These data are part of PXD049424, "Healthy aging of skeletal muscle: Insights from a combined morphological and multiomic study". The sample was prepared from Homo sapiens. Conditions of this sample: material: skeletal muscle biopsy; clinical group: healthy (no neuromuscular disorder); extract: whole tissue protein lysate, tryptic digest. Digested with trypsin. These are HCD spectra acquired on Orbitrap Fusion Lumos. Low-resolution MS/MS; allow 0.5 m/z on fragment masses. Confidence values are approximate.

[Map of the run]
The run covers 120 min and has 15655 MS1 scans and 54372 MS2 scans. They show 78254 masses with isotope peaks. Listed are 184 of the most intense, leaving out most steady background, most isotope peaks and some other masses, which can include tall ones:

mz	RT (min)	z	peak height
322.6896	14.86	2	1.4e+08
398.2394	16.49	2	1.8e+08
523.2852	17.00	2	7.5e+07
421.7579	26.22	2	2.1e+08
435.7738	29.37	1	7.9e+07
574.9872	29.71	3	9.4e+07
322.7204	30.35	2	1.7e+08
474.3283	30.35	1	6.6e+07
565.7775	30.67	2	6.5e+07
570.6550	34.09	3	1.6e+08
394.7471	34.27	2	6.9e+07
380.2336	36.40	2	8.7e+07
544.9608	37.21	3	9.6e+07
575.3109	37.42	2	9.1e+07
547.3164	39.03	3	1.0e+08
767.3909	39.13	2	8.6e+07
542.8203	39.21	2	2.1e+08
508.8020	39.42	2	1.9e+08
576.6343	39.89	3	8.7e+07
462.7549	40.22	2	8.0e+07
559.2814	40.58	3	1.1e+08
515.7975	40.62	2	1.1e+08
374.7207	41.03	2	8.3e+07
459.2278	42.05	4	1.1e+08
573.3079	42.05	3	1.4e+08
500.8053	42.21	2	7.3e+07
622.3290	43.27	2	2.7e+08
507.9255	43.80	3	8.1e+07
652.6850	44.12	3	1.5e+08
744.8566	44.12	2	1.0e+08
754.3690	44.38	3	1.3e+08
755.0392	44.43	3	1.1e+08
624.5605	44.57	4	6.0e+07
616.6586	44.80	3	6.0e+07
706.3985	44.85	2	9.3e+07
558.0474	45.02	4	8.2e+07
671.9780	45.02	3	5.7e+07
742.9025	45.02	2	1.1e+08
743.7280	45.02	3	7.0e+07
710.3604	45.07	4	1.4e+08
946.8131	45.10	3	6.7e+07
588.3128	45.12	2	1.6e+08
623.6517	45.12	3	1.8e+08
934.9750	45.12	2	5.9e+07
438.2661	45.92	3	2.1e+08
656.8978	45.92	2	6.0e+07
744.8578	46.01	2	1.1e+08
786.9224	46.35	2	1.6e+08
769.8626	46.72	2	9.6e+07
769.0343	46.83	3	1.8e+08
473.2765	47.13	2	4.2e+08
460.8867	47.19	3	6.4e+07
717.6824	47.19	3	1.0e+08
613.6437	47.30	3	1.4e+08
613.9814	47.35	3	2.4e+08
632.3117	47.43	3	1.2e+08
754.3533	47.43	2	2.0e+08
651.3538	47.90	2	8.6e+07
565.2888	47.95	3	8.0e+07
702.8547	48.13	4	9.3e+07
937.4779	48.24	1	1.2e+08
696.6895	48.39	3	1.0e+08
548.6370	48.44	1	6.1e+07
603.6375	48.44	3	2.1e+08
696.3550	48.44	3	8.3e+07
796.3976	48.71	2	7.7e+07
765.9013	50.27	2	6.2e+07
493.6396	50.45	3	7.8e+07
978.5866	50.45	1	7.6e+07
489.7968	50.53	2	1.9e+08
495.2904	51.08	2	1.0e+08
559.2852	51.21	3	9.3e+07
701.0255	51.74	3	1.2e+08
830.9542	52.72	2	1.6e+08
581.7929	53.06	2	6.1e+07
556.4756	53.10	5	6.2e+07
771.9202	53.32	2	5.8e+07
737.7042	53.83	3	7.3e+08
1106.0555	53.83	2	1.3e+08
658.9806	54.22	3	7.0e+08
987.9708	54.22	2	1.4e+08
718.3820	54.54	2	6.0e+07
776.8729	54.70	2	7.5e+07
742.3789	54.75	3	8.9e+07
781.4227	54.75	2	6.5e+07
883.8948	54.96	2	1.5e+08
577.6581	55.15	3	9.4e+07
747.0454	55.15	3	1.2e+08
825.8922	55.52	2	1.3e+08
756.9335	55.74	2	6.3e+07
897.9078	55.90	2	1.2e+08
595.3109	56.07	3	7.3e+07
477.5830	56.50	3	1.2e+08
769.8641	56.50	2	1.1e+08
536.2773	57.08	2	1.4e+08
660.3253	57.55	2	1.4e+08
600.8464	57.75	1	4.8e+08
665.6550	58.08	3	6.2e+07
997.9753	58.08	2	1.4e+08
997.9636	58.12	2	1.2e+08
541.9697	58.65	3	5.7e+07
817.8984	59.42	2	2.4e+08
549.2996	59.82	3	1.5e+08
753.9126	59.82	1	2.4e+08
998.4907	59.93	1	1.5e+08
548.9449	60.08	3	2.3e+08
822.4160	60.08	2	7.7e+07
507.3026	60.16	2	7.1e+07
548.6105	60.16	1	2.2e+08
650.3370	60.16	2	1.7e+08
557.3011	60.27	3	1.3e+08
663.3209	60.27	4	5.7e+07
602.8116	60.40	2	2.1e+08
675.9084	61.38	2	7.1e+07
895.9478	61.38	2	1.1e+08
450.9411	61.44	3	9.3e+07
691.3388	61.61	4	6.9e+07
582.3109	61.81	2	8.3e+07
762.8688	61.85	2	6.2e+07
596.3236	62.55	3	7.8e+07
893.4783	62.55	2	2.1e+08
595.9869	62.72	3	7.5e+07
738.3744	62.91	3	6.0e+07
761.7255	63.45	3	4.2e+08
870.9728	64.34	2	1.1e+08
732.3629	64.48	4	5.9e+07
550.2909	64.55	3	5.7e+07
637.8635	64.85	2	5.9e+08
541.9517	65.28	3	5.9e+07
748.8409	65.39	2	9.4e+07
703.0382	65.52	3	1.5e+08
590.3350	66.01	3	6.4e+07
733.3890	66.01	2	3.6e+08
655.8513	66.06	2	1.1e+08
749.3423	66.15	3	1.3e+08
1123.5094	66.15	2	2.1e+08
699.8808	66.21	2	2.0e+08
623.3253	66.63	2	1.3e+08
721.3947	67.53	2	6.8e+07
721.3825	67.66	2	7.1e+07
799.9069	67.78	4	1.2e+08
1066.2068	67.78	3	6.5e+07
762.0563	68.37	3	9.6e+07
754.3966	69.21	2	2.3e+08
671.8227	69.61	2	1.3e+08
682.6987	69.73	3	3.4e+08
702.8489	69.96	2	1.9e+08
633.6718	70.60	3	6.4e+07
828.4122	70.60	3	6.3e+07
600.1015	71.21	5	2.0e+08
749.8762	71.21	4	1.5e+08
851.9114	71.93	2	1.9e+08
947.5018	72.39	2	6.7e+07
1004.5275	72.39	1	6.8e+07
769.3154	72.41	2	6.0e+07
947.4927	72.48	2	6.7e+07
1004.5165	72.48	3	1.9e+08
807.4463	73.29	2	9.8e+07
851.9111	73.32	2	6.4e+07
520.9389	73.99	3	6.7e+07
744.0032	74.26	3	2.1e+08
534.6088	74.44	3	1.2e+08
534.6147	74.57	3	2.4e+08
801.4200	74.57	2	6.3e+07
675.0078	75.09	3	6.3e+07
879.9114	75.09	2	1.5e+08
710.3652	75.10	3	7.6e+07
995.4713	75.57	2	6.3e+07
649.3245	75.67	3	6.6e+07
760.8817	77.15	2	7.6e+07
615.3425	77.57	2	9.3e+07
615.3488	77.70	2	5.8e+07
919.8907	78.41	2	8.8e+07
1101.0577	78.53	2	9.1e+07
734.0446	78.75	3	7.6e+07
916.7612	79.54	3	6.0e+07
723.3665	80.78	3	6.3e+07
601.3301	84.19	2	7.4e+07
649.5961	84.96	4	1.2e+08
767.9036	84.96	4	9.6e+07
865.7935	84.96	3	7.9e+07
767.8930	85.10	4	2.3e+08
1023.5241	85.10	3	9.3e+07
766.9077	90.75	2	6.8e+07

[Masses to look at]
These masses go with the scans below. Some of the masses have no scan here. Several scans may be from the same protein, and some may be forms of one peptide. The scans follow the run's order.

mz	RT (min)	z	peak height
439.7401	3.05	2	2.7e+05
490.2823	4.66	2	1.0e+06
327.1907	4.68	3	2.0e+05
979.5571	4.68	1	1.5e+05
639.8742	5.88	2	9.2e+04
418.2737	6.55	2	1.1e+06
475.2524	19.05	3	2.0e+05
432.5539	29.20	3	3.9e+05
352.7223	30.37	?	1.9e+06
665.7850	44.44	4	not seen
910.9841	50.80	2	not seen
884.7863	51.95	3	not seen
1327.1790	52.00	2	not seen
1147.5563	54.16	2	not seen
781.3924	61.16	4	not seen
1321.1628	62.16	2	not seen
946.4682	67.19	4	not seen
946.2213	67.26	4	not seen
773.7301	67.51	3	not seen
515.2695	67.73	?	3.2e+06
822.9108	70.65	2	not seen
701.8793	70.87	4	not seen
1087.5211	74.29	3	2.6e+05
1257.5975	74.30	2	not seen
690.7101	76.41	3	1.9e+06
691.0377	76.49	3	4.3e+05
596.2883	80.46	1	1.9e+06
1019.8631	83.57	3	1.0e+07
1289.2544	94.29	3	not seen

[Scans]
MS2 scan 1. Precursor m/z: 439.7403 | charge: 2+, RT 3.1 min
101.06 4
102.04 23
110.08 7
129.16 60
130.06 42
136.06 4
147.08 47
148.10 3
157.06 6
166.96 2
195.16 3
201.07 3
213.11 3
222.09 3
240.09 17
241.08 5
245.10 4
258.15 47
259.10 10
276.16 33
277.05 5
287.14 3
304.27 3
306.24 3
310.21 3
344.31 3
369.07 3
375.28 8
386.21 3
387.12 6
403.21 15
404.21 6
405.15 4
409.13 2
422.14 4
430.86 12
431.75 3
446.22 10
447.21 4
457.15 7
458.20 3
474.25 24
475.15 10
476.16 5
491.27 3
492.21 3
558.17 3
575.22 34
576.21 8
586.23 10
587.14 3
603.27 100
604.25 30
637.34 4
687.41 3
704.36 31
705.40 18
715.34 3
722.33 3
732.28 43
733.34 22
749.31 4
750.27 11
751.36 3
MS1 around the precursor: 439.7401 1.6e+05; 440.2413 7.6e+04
Annotation:
147.08,y1+ +K
405.15,y3+ +EE
575.22,y5+ +VA
722.33,y6+ +F
304.27,b2+ +RF
403.21,b3+ +V
474.25,b4+ +A
603.27,b5+ +E
732.28,b6+ +E
258.15,y2-H2O+
387.12,y3-H2O+
287.14,b2-NH3+
386.21,b3-NH3+
457.15,b4-NH3+
586.23,b5-NH3+
715.34,b6-NH3+
375.28,a3+
446.22,a4+
129.16,a1+ or y1-H2O+
276.16,y2+ or a2+
430.86,prec-H2O++
576.21,y5+ iso1
587.14,b5-NH3+ iso1
604.25,b5+ iso1
733.34,b6+ iso1
Candidate peptides:
1) RFVAEEK [99%]
Protein: Titin (TTN, Q8WZ42)

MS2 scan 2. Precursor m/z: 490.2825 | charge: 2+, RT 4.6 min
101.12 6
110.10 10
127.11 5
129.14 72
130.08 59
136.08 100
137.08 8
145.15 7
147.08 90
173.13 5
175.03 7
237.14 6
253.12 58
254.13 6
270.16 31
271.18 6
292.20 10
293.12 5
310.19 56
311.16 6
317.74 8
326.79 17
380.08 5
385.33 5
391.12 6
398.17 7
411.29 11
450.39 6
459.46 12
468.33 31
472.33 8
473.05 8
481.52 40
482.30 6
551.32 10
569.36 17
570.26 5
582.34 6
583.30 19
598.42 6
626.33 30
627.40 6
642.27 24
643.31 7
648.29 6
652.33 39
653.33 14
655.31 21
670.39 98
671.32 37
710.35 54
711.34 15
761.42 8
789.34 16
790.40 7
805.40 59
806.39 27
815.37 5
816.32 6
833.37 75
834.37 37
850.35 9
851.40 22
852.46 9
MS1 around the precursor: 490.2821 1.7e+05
Annotation:
147.08,y1+ +K
310.19,y2+ +Y
411.29,y3+ +T
710.35,y6+ +PTT
270.16,b2+ +LR
468.33,b4+ +PT
569.36,b5+ +T
670.39,b6+ +T
833.37,b7+ +Y
129.14,y1-H2O+
292.20,y2-H2O+
253.12,b2-NH3+
450.39,b4-H2O+
551.32,b5-H2O+
652.33,b6-H2O+
815.37,b7-H2O+
816.32,b7-NH3+
481.52,prec-H2O++
136.08,Imm-Y
570.26,b5+ iso1
671.32,b6+ iso1
711.34,y6+ iso1
834.37,b7+ iso1
Candidate peptides:
1) LRPTTTYK [99%]
Protein: Titin (TTN, Q8WZ42)

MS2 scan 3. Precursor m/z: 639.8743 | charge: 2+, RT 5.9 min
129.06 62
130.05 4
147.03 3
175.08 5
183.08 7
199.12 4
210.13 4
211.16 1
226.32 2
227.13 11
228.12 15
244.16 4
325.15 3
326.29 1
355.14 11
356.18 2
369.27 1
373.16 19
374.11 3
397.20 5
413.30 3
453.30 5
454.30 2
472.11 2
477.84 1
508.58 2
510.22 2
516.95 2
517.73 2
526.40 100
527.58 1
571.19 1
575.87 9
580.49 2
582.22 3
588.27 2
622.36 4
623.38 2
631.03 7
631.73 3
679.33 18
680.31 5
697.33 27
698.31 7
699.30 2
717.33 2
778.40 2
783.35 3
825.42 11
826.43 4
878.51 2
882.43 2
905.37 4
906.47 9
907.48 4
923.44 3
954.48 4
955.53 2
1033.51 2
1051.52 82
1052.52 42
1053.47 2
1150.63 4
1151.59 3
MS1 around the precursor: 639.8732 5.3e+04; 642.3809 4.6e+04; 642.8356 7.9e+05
Annotation:
147.03,y1+ +K
373.16,y3+ +PE
472.11,y4+ +V
697.33,y6+ +PQ
825.42,y7+ +K
413.30,y7++
954.48,y8+ +E
1051.52,y9+ +P
526.40,y9++
1150.63,y10+ +V
575.87,y10++
228.12,b2+ +KV
325.15,b3+ +P
679.33,b6+ +EKP
906.47,b8+ +QV
129.06,y1-H2O+
355.14,y3-H2O+
1033.51,y9-H2O+
210.13,b2-H2O+
878.51,a8+
374.11,y3+ iso1
698.31,y6+ iso1
826.43,y7+ iso1
907.48,b8+ iso1
955.53,y8+ iso1
1052.52,y9+ iso1
1151.59,y10+ iso1
Candidate peptides:
1) KVPEKPQVPEK [99%]
Protein: Titin (TTN, Q8WZ42)

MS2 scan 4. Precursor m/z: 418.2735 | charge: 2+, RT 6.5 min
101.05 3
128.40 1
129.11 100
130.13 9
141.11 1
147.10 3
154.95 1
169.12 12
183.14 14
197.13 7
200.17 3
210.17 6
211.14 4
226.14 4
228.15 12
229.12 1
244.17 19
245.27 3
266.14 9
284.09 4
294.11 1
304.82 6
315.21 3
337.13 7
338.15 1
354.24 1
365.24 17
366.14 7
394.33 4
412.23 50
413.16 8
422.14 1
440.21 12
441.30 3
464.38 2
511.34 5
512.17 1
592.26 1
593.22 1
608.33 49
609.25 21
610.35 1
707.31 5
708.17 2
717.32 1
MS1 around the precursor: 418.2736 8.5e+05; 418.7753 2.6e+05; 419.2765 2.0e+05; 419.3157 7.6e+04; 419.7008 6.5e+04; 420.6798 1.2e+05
Annotation:
147.10,y1+ +K
244.17,y2+ +P
315.21,y3+ +A
412.23,y4+ +P
511.34,y5+ +V
608.33,y6+ +P
304.82,y6++
707.31,y7+ +V
228.15,b2+ +KV
129.11,y1-H2O+
226.14,y2-H2O+
394.33,y4-H2O+
210.17,b2-H2O+
101.05,a1+
200.17,a2+
413.16,y4+ iso1
512.17,y5+ iso1
609.25,y6+ iso1
708.17,y7+ iso1
Candidate peptides:
1) KVPVPAPK [95%]
Protein: Titin (TTN, Q8WZ42)

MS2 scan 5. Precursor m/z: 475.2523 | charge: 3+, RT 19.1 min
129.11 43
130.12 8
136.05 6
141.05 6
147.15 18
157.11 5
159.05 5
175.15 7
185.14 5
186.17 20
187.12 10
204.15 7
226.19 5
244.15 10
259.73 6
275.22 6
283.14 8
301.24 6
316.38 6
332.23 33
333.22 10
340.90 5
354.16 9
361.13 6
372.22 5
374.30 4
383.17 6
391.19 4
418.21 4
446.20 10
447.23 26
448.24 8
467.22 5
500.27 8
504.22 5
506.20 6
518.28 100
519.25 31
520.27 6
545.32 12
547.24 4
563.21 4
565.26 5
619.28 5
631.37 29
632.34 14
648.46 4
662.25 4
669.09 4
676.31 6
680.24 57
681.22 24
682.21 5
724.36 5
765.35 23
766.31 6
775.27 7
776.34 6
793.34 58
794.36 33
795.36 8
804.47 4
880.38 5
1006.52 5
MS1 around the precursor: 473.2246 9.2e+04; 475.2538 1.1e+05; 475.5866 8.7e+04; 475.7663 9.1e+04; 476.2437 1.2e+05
Annotation:
147.15,y1+ +K
275.22,y2+ +K
332.23,y3+ +G
447.23,y4+ +D
518.28,y5+ +A
631.37,y6+ +I
316.38,y6++
1006.52,y9+ +FDI
669.09,y12++ +SDK
446.20,y12+++
175.15,b2+ +SS
418.21,b4+ +DK
565.26,b5+ +F
283.14,b5++
680.24,b6+ +D
793.34,b7+ +I
129.11,y1-H2O+
500.27,y5-H2O+
157.11,b2-H2O+
662.25,b6-H2O+
765.35,a7+
448.24,y4+ iso1
519.25,y5+ iso1
632.34,y6+ iso1
681.22,b6+ iso1
794.36,b7+ iso1
Candidate peptides:
1) SSDKFDIIADGKK [99%]
Protein: Titin (TTN, Q8WZ42)

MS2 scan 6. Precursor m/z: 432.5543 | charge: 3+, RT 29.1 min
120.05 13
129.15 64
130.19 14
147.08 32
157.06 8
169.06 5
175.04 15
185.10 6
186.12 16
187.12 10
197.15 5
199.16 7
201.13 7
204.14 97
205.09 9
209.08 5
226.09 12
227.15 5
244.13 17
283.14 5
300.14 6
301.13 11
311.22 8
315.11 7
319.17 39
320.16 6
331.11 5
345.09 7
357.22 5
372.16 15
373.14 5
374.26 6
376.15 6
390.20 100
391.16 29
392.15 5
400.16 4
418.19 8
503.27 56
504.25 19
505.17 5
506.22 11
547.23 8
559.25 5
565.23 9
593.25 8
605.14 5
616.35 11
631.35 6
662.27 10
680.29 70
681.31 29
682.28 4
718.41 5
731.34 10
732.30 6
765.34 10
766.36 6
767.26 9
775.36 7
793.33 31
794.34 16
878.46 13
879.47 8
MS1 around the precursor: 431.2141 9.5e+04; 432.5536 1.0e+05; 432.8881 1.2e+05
Relative to scan 5, this peptide measures about 128.09 Da lighter. Shared peaks include scan 5's b2+, b4+, b5+, b5++, b6+, b7+ and y1+. Shifted by that mass: that scan's y3+ to 204.14 (y2+ here), y4+ to 319.17 (y3+ here), y5+ to 390.20 (y4+ here), y6+ to 503.27 (y5+ here), y9+ to 878.46 (y8+ here).
Annotation:
147.08,y1+ +K
204.14,y2+ +G
319.17,y3+ +D
390.20,y4+ +A
503.27,y5+ +I
616.35,y6+ +I
731.34,y7+ +D
878.46,y8+ +F
175.04,b2+ +SS
418.19,b4+ +DK
565.23,b5+ +F
283.14,b5++
680.29,b6+ +D
793.33,b7+ +I
129.15,y1-H2O+
186.12,y2-H2O+
301.13,y3-H2O+
372.16,y4-H2O+
357.22,y7-H2O++
157.06,b2-H2O+
400.16,b4-H2O+
662.27,b6-H2O+
775.36,b7-H2O+
547.23,b5-H2O+ or b10++
120.05,Imm-F
391.16,y4+ iso1
504.25,y5+ iso1
681.31,b6+ iso1
732.30,y7+ iso1
794.34,b7+ iso1
879.47,y8+ iso1
Candidate peptides:
1) SSDKFDIIADGK [99%]
Protein: Titin (TTN, Q8WZ42)

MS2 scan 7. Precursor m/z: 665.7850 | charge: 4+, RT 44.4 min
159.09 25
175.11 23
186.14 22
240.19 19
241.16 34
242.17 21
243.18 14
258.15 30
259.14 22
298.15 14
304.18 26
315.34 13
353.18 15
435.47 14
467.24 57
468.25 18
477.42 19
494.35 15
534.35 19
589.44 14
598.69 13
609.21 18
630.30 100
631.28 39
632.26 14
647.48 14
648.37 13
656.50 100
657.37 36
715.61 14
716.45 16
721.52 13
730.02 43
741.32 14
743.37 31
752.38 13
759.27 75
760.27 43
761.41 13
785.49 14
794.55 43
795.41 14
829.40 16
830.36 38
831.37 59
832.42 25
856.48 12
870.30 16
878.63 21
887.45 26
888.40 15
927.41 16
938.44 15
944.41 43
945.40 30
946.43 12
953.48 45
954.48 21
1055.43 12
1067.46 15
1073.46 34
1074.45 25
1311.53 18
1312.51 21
Annotation:
175.11,y1+ +R
304.18,y2+ +E
467.24,y3+ +Y
630.30,y4+ +Y
759.27,y5+ +E
944.41,y7+ +GQ
1073.46,y8+ +E
258.15,b2+ +KE
494.35,b4+ +VH
752.38,b6+ +EE
938.44,b7+ +W
1067.46,b8+ +E
534.35,b8++
598.69,b9++ +E
1311.53,b10+ +D
656.50,b10++
730.02,b11++ +F
794.55,b12++ +E
741.32,y5-H2O+
927.41,y7-NH3+
1055.43,y8-H2O+
240.19,b2-H2O+
241.16,b2-NH3+
647.48,b10-H2O++
785.49,b12-H2O++
887.45,y6+ or b14++
159.09,Imm-W
468.25,y3+ iso1
631.28,y4+ iso1
760.27,y5+ iso1
945.40,y7+ iso1
1074.45,y8+ iso1
Candidate peptides:
1) KEVHEEWEEDFEEGQEYYER [99%]
Protein: Titin (TTN, Q8WZ42)

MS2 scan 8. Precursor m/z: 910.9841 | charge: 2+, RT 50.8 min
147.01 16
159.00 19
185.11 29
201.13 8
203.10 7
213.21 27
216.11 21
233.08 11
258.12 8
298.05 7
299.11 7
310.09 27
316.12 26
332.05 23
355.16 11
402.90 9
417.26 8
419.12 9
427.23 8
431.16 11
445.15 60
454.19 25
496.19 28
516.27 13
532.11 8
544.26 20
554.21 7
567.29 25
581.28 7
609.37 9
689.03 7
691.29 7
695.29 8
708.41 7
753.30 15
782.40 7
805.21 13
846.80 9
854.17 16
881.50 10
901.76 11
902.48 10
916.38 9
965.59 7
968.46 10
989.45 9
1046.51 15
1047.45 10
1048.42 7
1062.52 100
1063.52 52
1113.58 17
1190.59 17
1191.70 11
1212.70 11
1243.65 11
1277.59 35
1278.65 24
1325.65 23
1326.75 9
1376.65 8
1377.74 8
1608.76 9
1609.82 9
Annotation:
147.01,y1+ +K
310.09,y2+ +Y
496.19,y3+ +W
609.37,y4+ +I
708.41,y5+ +V
965.59,y8+ +GAE
1062.52,y9+ +P
1190.59,y10+ +K
1277.59,y11+ +S
1376.65,y12+ +V
689.03,y12++
753.30,y13++ +E
1608.76,y14+ +C
213.21,b2+ +LV
316.12,b3+ +C
445.15,b4+ +E
544.26,b5+ +V
1113.58,b11+
1212.70,b12+ +V
1325.65,b13+ +I
691.29,y5-NH3+
298.05,b3-H2O+
427.23,b4-H2O+
185.11,a2+
516.27,a5+
901.76,prec-H2O++
159.00,Imm-W
1063.52,y9+ iso1
1191.70,y10+ iso1
1278.65,y11+ iso1
1326.75,b13+ iso1
1609.82,y14+ iso1
Candidate peptides:
1) LVCEVSKPGAEVIWYK [99%]
Protein: Titin (TTN, Q8WZ42)

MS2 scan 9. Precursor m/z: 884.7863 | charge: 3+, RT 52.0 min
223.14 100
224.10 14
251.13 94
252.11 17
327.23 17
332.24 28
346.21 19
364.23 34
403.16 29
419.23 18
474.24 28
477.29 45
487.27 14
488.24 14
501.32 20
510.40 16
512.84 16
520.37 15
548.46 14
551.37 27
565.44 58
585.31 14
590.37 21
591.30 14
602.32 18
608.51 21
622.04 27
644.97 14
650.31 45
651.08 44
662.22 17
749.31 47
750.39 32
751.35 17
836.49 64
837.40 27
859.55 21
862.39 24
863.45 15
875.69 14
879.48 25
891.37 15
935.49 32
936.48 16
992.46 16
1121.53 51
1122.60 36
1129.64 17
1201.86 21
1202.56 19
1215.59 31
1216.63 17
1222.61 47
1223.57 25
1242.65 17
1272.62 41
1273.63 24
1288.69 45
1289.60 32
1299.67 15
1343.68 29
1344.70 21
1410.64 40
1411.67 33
Annotation:
332.24,y3+ +NAK
403.16,y4+ +A
474.24,y5+ +A
602.32,y6+ +Q
749.31,y7+ +F
836.49,y8+ +S
935.49,y9+ +V
1121.53,y11+ +GE
1222.61,y12+ +T
1410.64,y14+ +GM
1201.86,y22++
251.13,b2+ +HI
364.23,b3+ +L
477.29,b4+ +I
590.37,b5+ +L
501.32,b8++ +HNC[+57.0215]
1129.64,b9+ +Q
565.44,b9++
1242.65,b10+ +L
622.04,b10++
1299.67,b11+ +G
650.31,b11++
859.55,b15++
585.31,y6-NH3+
346.21,b3-H2O+
223.14,a2+
837.40,y8+ iso1
936.48,y9+ iso1
1122.60,y11+ iso1
1223.57,y12+ iso1
1411.67,y14+ iso1
Candidate peptides:
1) HILILHNC[+57.0215]QLGMTGEVSFQAANAK [99%]
Protein: Titin (TTN, Q8WZ42)

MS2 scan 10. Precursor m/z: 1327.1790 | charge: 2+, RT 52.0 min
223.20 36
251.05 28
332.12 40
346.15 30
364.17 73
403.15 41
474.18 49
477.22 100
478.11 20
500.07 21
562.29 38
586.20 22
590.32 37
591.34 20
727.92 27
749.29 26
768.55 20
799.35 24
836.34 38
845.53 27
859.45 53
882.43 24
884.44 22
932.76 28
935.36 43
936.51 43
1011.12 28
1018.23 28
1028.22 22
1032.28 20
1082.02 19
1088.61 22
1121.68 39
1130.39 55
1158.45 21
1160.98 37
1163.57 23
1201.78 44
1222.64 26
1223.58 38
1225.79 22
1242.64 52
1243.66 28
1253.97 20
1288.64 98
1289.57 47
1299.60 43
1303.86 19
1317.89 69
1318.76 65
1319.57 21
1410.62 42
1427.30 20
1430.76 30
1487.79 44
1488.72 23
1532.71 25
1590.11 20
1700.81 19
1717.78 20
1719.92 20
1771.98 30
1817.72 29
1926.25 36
Annotation:
332.12,y3+ +NAK
403.15,y4+ +A
474.18,y5+ +A
749.29,y7+ +FQ
836.34,y8+ +S
935.36,y9+ +V
1121.68,y11+ +GE
1222.64,y12+ +T
1410.62,y14+ +GM
1088.61,y20++
1201.78,y22++ +LI
251.05,b2+ +HI
364.17,b3+ +L
477.22,b4+ +I
590.32,b5+ +L
1242.64,b10+
1299.60,b11+ +G
1430.76,b12+ +M
1717.78,b15+ +TGE
859.45,b15++
1160.98,b21++
346.15,b3-H2O+
1700.81,b15-NH3+
223.20,a2+
562.29,a5+
1317.89,prec-H2O++
478.11,b4+ iso1
1243.66,b10+ iso1
Candidate peptides:
1) HILILHNC[+57.0215]QLGMTGEVSFQAANAK with an M+1 precursor [99%]
Protein: Titin (TTN, Q8WZ42)

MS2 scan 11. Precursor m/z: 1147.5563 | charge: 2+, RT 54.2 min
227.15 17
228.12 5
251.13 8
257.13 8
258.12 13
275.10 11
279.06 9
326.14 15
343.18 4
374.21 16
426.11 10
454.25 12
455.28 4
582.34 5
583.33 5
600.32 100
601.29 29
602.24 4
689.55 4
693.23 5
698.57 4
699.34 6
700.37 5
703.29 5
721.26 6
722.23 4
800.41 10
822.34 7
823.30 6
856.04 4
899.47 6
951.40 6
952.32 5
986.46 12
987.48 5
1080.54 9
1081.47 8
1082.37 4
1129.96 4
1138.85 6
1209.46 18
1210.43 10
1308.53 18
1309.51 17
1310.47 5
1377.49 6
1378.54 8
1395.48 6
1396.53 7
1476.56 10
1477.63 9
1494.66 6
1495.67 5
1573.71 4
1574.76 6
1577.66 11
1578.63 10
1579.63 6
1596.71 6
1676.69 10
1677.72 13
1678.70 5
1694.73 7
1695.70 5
Annotation:
275.10,y2+ +QK
374.21,y3+ +V
600.32,y5+ +PE
699.34,y6+ +V
800.41,y7+ +T
899.47,y8+ +V
986.46,y9+ +S
1573.71,y14+
856.04,y15++ +H
279.06,b2+ +MF
426.11,b3+ +F
721.26,b6+ +ASH
822.34,b7+ +T
951.40,b8+ +E
1080.54,b9+ +E
1209.46,b10+ +E
1308.53,b11+ +V
1395.48,b12+ +S
1494.66,b13+ +V
1694.73,b15+ +TV
257.13,y2-H2O+
258.12,y2-NH3+
582.34,y5-H2O+
703.29,b6-H2O+
1377.49,b12-H2O+
1378.54,b12-NH3+
1476.56,b13-H2O+
1577.66,b14-H2O+
1676.69,b15-H2O+
1677.72,b15-NH3+
251.13,a2+
693.23,a6+
601.29,y5+ iso1
722.23,b6+ iso1
952.32,b8+ iso1
987.48,y9+ iso1
1210.43,b10+ iso1
1309.51,b11+ iso1
1477.63,b13-H2O+ iso1
1495.67,b13+ iso1
1578.63,b14-H2O+ iso1
1678.70,b15-NH3+ iso1
1695.70,b15+ iso1
Candidate peptides:
1) MFFASHTEEEVSVTVPEVQK [99%]
Protein: Titin (TTN, Q8WZ42)

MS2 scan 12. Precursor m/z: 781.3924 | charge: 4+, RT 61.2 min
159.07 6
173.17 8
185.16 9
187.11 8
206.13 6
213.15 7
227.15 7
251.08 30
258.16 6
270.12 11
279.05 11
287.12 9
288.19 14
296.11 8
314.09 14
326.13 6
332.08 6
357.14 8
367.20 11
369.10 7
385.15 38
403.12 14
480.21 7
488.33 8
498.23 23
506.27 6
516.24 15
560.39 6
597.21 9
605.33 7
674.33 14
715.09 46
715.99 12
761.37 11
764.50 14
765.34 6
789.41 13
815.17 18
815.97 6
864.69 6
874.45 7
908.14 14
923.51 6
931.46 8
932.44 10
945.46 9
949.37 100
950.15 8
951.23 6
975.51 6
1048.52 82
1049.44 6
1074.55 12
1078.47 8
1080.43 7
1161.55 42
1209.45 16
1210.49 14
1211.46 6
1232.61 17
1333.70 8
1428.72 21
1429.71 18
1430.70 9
Compared with scan 11, this peptide measures about 828.44 Da heavier. Shared peaks include that scan's b2+, b9+ and b10+. Moved by the same mass: that scan's y5+ to 1428.72 (y12+ here).
Annotation:
506.27,y4+
605.33,y5+ +V
975.51,y8+ +KEI
1428.72,y12+
715.09,y12++
764.50,y13++ +V
815.17,y14++ +T
864.69,y15++ +V
908.14,y16++ +S
279.05,b2+ +MF
1080.43,b9+
1209.45,b10+ +E
1074.55,b19++
258.16,y2-H2O+
789.41,b14-H2O++
251.08,a2+
1210.49,b10+ iso1
1429.71,y12+ iso1
Candidate peptides:
1) MFFASHTEEEVSVTVPEVQKEIVTEEK [90%]
Protein: Titin (TTN, Q8WZ42)

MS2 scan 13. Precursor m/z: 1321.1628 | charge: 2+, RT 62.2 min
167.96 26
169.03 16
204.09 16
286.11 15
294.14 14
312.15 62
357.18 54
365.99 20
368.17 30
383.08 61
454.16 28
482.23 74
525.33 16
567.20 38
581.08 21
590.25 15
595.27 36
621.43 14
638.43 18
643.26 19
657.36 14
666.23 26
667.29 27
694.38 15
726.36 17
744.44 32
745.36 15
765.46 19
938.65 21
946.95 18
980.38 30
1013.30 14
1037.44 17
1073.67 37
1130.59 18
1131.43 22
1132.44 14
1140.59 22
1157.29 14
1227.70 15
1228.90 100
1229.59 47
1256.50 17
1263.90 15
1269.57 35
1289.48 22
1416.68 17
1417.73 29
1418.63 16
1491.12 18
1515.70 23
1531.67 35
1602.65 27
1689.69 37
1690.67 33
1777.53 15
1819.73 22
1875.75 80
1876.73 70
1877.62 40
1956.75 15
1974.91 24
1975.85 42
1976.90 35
Annotation:
357.18,y3+ +PIK
643.26,y6+ +GTQ
744.44,y7+ +T
980.38,y9+ +HV
1140.59,y10+ +C[+57.0215]
1269.57,y11+ +E
1416.68,y12+ +F
1531.67,y13+ +D
1602.65,y14+ +A
1689.69,y15+ +S
1875.75,y17+ +GE
938.65,y17++
1974.91,y18+ +V
1037.44,y19++ +V
1130.59,y21++ +DA
1228.90,y23++ +PV
1263.90,y24++ +A
567.20,b6+
666.23,b7+ +V
765.46,b8+ +V
726.36,y7-H2O+
1956.75,y18-H2O+
745.36,y7+ iso1
1690.67,y15+ iso1
1876.73,y17+ iso1
Candidate peptides:
1) LAPVDAVVGESADFEC[+57.0215]HVTGTQPIK with an M+1 precursor [99%]
Protein: Titin (TTN, Q8WZ42)

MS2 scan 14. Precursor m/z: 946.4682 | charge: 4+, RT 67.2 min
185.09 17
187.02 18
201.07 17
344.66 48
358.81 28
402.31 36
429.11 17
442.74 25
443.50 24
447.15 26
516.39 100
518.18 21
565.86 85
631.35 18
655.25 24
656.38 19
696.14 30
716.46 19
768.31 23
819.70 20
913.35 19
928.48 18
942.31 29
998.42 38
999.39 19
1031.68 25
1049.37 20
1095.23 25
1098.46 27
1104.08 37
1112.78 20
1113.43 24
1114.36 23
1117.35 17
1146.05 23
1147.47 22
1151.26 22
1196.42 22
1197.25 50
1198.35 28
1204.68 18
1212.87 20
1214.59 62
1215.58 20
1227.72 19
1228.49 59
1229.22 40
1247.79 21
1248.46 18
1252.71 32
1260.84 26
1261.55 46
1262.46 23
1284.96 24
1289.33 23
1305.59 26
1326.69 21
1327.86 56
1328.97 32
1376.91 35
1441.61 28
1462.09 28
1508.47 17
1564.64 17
Annotation:
447.15,y3+ +NWK
518.18,y4+ +A
655.25,y5+ +H
768.31,y6+ +I
998.42,y8+ +DD
1214.59,y10+ +SE
1146.05,y19++
1260.84,y21++ +ET
1326.69,y22++ +M
716.46,b6+
358.81,b6++
402.31,b7++ +S
1031.68,b9+ +VE
516.39,b9++
565.86,b10++ +V
631.35,b11++ +M
696.14,b12++ +E
1228.49,b21++
1284.96,b22++ +I
1564.64,b27++
1212.87,b31+++
429.11,y3-H2O+
1104.08,b19-H2O++
185.09,a2+ or b3++
1113.43,b19++ or b10-NH3+
1196.42,y20++ or y10-H2O+
1327.86,y11+ or b23++
999.39,y8+ iso1
1215.58,y10+ iso1
Candidate peptides:
1) LVRPLHSVEVMETETARFETEISEDDIHANWK with an M+1 precursor [85%]
2) none of these [15%]
Protein: Titin (TTN, Q8WZ42)

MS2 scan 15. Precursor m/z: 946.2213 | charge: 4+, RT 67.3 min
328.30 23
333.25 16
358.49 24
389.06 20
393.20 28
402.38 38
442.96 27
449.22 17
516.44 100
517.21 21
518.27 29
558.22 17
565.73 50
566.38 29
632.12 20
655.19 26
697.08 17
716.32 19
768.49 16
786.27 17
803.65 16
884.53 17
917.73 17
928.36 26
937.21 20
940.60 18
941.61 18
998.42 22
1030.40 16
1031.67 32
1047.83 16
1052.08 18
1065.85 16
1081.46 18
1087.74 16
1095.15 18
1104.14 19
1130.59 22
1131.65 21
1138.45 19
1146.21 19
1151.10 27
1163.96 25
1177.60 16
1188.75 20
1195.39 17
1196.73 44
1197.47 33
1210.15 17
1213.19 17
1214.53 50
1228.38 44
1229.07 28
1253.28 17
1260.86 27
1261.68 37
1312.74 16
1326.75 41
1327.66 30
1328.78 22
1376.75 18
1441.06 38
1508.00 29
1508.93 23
Annotation:
333.25,y2+ +WK
518.27,y4+ +AN
655.19,y5+ +H
328.30,y5++
768.49,y6+ +I
998.42,y8+ +DD
1214.53,y10+ +SE
1327.66,y11+ +I
1081.46,y18++
1146.21,y19++ +E
1196.73,y20++ +T
1326.75,y22++ +ME
1441.06,y24++ +EV
402.38,b7++
1031.67,b9+ +VE
516.44,b9++
1130.59,b10+ +V
565.73,b10++
1261.68,b11+ +M
1228.38,b21++
1508.00,b26++
1197.47,y10-NH3+
884.53,b8-H2O+
1104.14,b19-H2O++
1328.78,y11+ iso1
Candidate peptides:
1) LVRPLHSVEVMETETARFETEISEDDIHANWK [99%]
Protein: Titin (TTN, Q8WZ42)

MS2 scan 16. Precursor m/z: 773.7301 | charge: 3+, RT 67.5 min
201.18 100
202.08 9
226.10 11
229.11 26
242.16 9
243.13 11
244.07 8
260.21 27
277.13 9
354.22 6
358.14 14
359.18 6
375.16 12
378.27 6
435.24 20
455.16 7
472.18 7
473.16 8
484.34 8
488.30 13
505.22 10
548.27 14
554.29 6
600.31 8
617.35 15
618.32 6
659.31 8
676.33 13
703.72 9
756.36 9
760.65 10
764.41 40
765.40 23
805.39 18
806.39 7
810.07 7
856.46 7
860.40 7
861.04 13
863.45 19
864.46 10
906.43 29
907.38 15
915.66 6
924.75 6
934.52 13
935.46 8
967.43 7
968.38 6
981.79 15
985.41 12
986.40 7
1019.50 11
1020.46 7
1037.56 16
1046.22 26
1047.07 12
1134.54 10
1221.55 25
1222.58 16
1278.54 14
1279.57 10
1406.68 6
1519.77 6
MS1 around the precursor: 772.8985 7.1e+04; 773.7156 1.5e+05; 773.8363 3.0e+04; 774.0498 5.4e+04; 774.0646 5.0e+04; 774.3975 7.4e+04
Annotation:
260.21,y2+ +IK
375.16,y3+ +D
488.30,y4+ +I
617.35,y5+ +E
764.41,y6+ +F
863.45,y7+ +V
934.52,y8+ +A
1278.54,y11+ +DND
1406.68,y12+ +K
703.72,y12++
1519.77,y13+ +L
760.65,y13++
810.07,y14++ +V
860.40,y15++ +T
924.75,y16++ +Q
981.79,y17++ +N
1046.22,y18++ +E
229.11,b2+ +DI
358.14,b3+ +E
472.18,b4+ +N
242.16,y2-H2O+
243.13,y2-NH3+
915.66,y16-H2O++
455.16,b4-NH3+
201.18,a2+
618.32,y5+ iso1
765.40,y6+ iso1
864.46,y7+ iso1
935.46,y8+ iso1
1279.57,y11+ iso1
Candidate peptides:
1) DIENQTVLKDNDAVFEIDIK [99%]
Protein: Titin (TTN, Q8WZ42)

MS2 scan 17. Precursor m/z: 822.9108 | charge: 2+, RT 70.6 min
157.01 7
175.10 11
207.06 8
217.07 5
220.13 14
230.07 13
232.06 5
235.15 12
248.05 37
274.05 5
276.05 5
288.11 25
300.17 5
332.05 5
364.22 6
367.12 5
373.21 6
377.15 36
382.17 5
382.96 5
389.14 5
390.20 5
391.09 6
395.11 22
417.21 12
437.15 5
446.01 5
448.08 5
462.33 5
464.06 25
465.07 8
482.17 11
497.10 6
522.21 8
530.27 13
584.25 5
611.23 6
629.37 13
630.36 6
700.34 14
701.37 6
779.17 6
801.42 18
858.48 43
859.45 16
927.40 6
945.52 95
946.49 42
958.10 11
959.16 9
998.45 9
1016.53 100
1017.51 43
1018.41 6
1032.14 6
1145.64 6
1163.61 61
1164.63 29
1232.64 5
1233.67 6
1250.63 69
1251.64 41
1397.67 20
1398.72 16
Annotation:
175.10,y1+ +R
288.11,y2+ +L
417.21,y3+ +E
530.27,y4+ +L
629.37,y5+ +V
801.42,y7+ +TA
858.48,y8+ +G
945.52,y9+ +S
1016.53,y10+ +A
1163.61,y11+ +F
1250.63,y12+ +S
1397.67,y13+ +F
248.05,b2+ +C[+57.0215]S
395.11,b3+ +F
482.17,b4+ +S
157.01,y1-H2O+
1145.64,y11-H2O+
1232.64,y12-H2O+
1233.67,y12-NH3+
230.07,b2-H2O+
377.15,b3-H2O+
464.06,b4-H2O+
611.23,b5-H2O+
220.13,a2+
367.12,a3+
700.34,b6+ or y6+
998.45,b10-H2O+ or y10-H2O+
630.36,y5+ iso1
859.45,y8+ iso1
946.49,y9+ iso1
1017.51,y10+ iso1
1164.63,y11+ iso1
1251.64,y12+ iso1
1398.72,y13+ iso1
Candidate peptides:
1) C[+57.0215]SFSFASGTAVLELR [99%]
Protein: Titin (TTN, Q8WZ42)

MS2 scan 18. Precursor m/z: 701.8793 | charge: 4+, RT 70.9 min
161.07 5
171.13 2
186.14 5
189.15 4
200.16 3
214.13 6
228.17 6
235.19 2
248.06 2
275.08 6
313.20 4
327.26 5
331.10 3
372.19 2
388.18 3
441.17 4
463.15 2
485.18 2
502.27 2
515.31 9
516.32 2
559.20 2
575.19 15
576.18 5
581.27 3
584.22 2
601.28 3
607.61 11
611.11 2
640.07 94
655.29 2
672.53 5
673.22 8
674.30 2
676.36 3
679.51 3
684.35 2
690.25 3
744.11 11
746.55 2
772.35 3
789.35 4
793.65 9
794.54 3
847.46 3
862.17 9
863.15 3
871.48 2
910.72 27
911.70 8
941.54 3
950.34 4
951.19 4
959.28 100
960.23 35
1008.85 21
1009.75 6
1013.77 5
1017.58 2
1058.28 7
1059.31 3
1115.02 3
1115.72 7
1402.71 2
Annotation:
515.31,y4+
941.54,y8+
679.51,y11++ +FLR
744.11,y12++ +E
793.65,y13++ +V
862.17,y14++ +H
575.19,y14+++
910.72,y15++ +P
607.61,y15+++
959.28,y16++ +P
640.07,y16+++
1008.85,y17++ +V
1058.28,y18++ +V
189.15,b2+ +TS
463.15,b4+ +C[+57.0215]N
690.25,b6+ +LN
789.35,b7+ +V
171.13,b2-H2O+
331.10,b3-H2O+
673.22,b6-NH3+
772.35,b7-NH3+
161.07,a2+
516.32,y4+ iso1
674.30,b6-NH3+ iso1
Candidate peptides:
1) TSC[+57.0215]NLNVVPPHVEFLRPLTDLQVR [99%]
Protein: Titin (TTN, Q8WZ42)

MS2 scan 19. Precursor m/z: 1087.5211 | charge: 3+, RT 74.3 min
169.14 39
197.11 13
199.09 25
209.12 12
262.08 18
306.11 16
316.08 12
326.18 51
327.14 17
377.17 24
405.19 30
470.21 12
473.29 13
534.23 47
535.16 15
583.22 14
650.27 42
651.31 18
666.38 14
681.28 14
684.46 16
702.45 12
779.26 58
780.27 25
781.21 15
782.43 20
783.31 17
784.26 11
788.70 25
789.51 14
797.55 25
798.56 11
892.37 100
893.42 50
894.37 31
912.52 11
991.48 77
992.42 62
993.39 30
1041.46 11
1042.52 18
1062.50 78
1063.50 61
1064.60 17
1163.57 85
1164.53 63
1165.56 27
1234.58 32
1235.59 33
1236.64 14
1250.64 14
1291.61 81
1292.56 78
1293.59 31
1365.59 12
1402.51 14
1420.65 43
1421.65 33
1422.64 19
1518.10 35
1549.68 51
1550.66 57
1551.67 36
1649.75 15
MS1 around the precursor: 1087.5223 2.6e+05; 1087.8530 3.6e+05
Annotation:
262.08,y2+ +SR
650.27,y5+ +C[+57.0215]EV
779.26,y6+ +E
892.37,y7+ +L
991.48,y8+ +V
1062.50,y9+ +A
1163.57,y10+ +T
1234.58,y11+ +A
1291.61,y12+ +G
1420.65,y13+ +E
1549.68,y14+ +E
1518.10,y27++
473.29,y4-NH3+
209.12,b2-H2O+
306.11,b3-H2O+
405.19,b4-H2O+
534.23,b5-H2O+
681.28,b6-H2O+
782.43,b7-H2O+
1250.64,b11-NH3+
1365.59,b12-NH3+
199.09,a2+
535.16,b5-H2O+ iso1
651.31,y5+ iso1
780.27,y6+ iso1
893.42,y7+ iso1
992.42,y8+ iso1
1063.50,y9+ iso1
1164.53,y10+ iso1
1292.56,y12+ iso1
1421.65,y13+ iso1
1550.66,y14+ iso1
Candidate peptides:
1) EPPVEFTKPLEDQ[+0.9840]TVEEGATAVLEC[+57.0215]EVSR [40%]
2) EPPVEFTKPLEDQTVEEGATAVLEC[+57.0215]EVSR with an M+1 precursor [20%]
3) none of these [40%]
The extra dalton could be deamidation or an isotope peak.
Protein: Titin (TTN, Q8WZ42), if the peptide is right

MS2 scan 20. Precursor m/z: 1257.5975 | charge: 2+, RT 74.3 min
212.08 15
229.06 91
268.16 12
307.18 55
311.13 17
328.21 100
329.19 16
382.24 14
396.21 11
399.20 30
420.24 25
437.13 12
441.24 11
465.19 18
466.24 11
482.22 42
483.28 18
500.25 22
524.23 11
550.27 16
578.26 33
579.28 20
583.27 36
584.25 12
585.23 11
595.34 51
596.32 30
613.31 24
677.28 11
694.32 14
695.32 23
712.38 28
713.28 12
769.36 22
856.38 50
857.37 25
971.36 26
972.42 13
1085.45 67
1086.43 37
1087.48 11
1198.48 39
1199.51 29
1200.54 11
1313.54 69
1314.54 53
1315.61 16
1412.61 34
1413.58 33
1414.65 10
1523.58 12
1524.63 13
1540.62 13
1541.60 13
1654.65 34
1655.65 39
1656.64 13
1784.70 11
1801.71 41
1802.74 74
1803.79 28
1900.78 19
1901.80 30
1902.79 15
Annotation:
307.18,y2+ +C[+57.0215]K
420.24,y3+ +I
583.27,y4+ +Y
769.36,y6+ +GE
856.38,y7+ +S
971.36,y8+ +D
1086.43,y9+ +N[+0.9840]
1199.51,y10+ +I
1314.54,y11+ +D
1413.58,y12+ +V
1655.65,y14+ +NQ
1802.74,y15+ +F
1901.80,y16+ +V
229.06,b2+ +NN
328.21,b3+ +V
399.20,b4+ +A
500.25,b5+ +T
613.31,b6+ +L
1523.58,y13-H2O+
1524.63,y13-NH3+
212.08,b2-NH3+
311.13,b3-NH3+
382.24,b4-NH3+
482.22,b5-H2O+
595.34,b6-H2O+
694.32,y5-H2O+ or b7-H2O+
695.32,b7-NH3+ or y5-NH3+
712.38,b7+ or y5+
1784.70,y15-H2O+ or b17-H2O+
584.25,y4+ iso1
857.37,y7+ iso1
972.42,y8+ iso1
1087.48,y9+ iso1
1414.65,y12+ iso1
1656.64,y14+ iso1
1803.79,y15+ iso1
1902.79,y16+ iso1
Candidate peptides:
1) NNVATLVFNQVDIN[+0.9840]DSGEYIC[+57.0215]K [60%]
2) NNVATLVFNQVDINDSGEYIC[+57.0215]K with an M+1 precursor [15%]
3) NNVATLVFN[+0.9840]QVDINDSGEYIC[+57.0215]K [10%]
4) NNVATLVFNQ[+0.9840]VDINDSGEYIC[+57.0215]K [5%]
Protein: Titin (TTN, Q8WZ42)

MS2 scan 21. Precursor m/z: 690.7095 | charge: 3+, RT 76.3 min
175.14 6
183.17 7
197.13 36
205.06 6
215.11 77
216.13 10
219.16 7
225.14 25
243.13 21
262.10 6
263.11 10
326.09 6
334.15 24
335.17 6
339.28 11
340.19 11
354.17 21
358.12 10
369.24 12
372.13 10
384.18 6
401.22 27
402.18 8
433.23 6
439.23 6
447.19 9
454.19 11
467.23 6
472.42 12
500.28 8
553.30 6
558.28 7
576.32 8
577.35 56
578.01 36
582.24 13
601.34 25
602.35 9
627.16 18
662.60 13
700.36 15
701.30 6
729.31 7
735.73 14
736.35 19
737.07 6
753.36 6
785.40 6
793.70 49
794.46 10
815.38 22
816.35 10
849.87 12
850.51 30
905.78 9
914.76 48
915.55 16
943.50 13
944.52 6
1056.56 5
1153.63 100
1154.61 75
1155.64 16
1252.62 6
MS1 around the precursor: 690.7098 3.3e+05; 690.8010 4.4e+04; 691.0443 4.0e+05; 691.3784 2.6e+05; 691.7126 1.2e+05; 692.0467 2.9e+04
Annotation:
175.14,y1+ +R
401.22,y3+ +PE
500.28,y4+ +V
601.34,y5+ +T
700.36,y6+ +V
815.38,y7+ +D
943.50,y8+ +K
472.42,y8++
1056.56,y9+ +L
1153.63,y10+ +P
577.35,y10++
1252.62,y11+ +V
627.16,y11++
662.60,y12++ +A
736.35,y13++ +F
793.70,y14++ +D
849.87,y15++ +L
914.76,y16++ +E
243.13,b2+ +EI
372.13,b3+ +E
384.18,y3-NH3+
225.14,b2-H2O+
354.17,b3-H2O+
467.23,b4-H2O+
582.24,b5-H2O+
729.31,b6-H2O+
215.11,a2+
402.18,y3+ iso1
602.35,y5+ iso1
701.30,y6+ iso1
816.35,y7+ iso1
944.52,y8+ iso1
1154.61,y10+ iso1
Candidate peptides:
1) EIELDFAVPLKDVTVPER [99%]
Protein: Titin (TTN, Q8WZ42)

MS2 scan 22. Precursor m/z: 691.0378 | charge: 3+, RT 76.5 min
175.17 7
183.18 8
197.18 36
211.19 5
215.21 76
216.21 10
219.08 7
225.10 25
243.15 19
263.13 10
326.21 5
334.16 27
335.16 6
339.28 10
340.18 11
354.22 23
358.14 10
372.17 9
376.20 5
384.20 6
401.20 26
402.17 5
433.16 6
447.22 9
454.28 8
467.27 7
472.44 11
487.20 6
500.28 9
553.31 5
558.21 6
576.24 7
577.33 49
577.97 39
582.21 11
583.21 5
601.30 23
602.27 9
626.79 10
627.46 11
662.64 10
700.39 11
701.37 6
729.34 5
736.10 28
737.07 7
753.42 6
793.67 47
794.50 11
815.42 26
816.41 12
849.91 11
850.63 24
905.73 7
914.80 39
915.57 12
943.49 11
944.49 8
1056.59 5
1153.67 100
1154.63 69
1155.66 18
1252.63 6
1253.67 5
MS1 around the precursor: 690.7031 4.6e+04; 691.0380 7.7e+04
Annotation:
175.17,y1+ +R
401.20,y3+ +PE
500.28,y4+ +V
601.30,y5+ +T
700.39,y6+ +V
815.42,y7+ +D
943.49,y8+ +K
472.44,y8++
1056.59,y9+ +L
1153.67,y10+ +P
577.33,y10++
1252.63,y11+ +V
626.79,y11++
662.64,y12++ +A
736.10,y13++ +F
793.67,y14++ +D
849.91,y15++ +L
914.80,y16++ +E
243.15,b2+ +EI
372.17,b3+ +E
384.20,y3-NH3+
225.10,b2-H2O+
354.22,b3-H2O+
467.27,b4-H2O+
582.21,b5-H2O+
729.34,b6-H2O+
215.21,a2+
402.17,y3+ iso1
583.21,b5-H2O+ iso1
602.27,y5+ iso1
701.37,y6+ iso1
816.41,y7+ iso1
944.49,y8+ iso1
1154.63,y10+ iso1
1253.67,y11+ iso1
Candidate peptides:
1) EIELDFAVPLKDVTVPER with an M+1 precursor [60%]
2) none of these [40%]
Protein: Titin (TTN, Q8WZ42), if the peptide is right

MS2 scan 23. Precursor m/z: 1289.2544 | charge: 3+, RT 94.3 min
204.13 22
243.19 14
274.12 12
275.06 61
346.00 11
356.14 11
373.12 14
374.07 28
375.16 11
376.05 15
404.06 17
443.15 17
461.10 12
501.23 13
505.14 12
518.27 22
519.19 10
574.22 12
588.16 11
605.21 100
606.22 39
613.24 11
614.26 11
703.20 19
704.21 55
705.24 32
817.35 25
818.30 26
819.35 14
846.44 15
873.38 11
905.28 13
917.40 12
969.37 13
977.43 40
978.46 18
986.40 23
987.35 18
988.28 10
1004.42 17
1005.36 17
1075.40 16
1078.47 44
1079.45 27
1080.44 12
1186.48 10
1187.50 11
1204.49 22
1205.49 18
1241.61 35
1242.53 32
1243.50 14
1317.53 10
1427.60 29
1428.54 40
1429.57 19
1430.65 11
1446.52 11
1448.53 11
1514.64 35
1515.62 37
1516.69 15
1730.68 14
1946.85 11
Annotation:
204.13,y2+ +GK
404.06,y4+ +EA
518.27,y5+ +N
605.21,y6+ +S
704.21,y7+ +V
817.35,y8+ +I
977.43,y9+ +C[+57.0215]
1078.47,y10+ +T
1241.61,y11+ +Y
1427.60,y13+ +GE
1514.64,y14+ +S
374.07,b3+ +C[+57.0215]NV
461.10,b4+ +S
574.22,b5+ +L
703.20,b6+ +E
818.30,b7+ +D
905.28,b8+ +S
1004.42,b9+ +V
1075.40,b10+ +A
1204.49,b11+ +E
1317.53,b12+ +L
1446.52,b13+ +E
501.23,y5-NH3+
588.16,y6-NH3+
1515.62,y28-H2O++
356.14,b3-H2O+
443.15,b4-H2O+
986.40,b9-H2O+
1186.48,b11-H2O+
1187.50,b11-NH3+
1428.54,b13-H2O+
275.06,b2+ or y3+
519.19,y5+ iso1
606.22,y6+ iso1
705.24,y7+ iso1
819.35,b7+ iso1
978.46,y9+ iso1
1079.45,y10+ iso1
1205.49,b11+ iso1
1242.53,y11+ iso1
Candidate peptides:
1) C[+57.0215]NVSLEDSVAELELFDVDTSQSGEYTC[+57.0215]IVSNEAGK [99%]
Protein: Titin (TTN, Q8WZ42)

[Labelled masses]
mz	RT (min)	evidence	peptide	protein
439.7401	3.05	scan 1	RFVAEEK	TTN
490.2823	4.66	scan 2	LRPTTTYK	TTN
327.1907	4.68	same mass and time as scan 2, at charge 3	LRPTTTYK	TTN
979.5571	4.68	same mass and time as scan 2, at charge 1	LRPTTTYK	TTN
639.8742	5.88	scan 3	KVPEKPQVPEK	TTN
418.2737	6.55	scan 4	KVPVPAPK	TTN
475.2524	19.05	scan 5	SSDKFDIIADGKK	TTN
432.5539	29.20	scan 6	SSDKFDIIADGK	TTN
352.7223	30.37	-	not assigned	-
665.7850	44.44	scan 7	KEVHEEWEEDFEEGQEYYER	TTN
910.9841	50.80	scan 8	LVCEVSKPGAEVIWYK	TTN
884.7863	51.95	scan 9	HILILHNC[+57.0215]QLGMTGEVSFQAANAK	TTN
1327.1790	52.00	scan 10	HILILHNC[+57.0215]QLGMTGEVSFQAANAK with an M+1 precursor	TTN
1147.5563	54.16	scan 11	MFFASHTEEEVSVTVPEVQK	TTN
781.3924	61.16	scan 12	MFFASHTEEEVSVTVPEVQKEIVTEEK	TTN
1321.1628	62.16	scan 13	LAPVDAVVGESADFEC[+57.0215]HVTGTQPIK with an M+1 precursor	TTN
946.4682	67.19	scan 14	LVRPLHSVEVMETETARFETEISEDDIHANWK with an M+1 precursor	TTN
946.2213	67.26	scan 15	LVRPLHSVEVMETETARFETEISEDDIHANWK	TTN
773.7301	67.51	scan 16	DIENQTVLKDNDAVFEIDIK	TTN
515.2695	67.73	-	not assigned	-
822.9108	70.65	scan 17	C[+57.0215]SFSFASGTAVLELR	TTN
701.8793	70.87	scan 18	TSC[+57.0215]NLNVVPPHVEFLRPLTDLQVR	TTN
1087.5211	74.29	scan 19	EPPVEFTKPLEDQ[+0.9840]TVEEGATAVLEC[+57.0215]EVSR (only a guess)	TTN, if the peptide is right
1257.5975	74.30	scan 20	NNVATLVFNQVDIN[+0.9840]DSGEYIC[+57.0215]K (modification uncertain)	TTN
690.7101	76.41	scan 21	EIELDFAVPLKDVTVPER	TTN
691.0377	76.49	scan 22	EIELDFAVPLKDVTVPER with an M+1 precursor (uncertain)	TTN, if the peptide is right
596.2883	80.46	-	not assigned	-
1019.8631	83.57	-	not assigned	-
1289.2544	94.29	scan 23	C[+57.0215]NVSLEDSVAELELFDVDTSQSGEYTC[+57.0215]IVSNEAGK	TTN

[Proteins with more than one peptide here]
- Scans 1, 2, 3, 4, 5, 6, 7, 8, 9, 10, 11, 12, 13, 14, 15, 16, 17, 18, 20, 21 and 23: 19 peptides of Titin (TTN, Q8WZ42). These scans cover residues 8748-8782, 8928-8935, 8940-8961, 9086-9110, 9319-9333, 9588-9607, 10037-10056, 10174-10200, 10394-10400, 10971-10978, 11834-11844, 12410-12427, 12453-12465, 12732-12755, 13036-13067, 13290-13313 and 13409-13424 of its 34350 residues. Scans 19 and 22 may belong here too.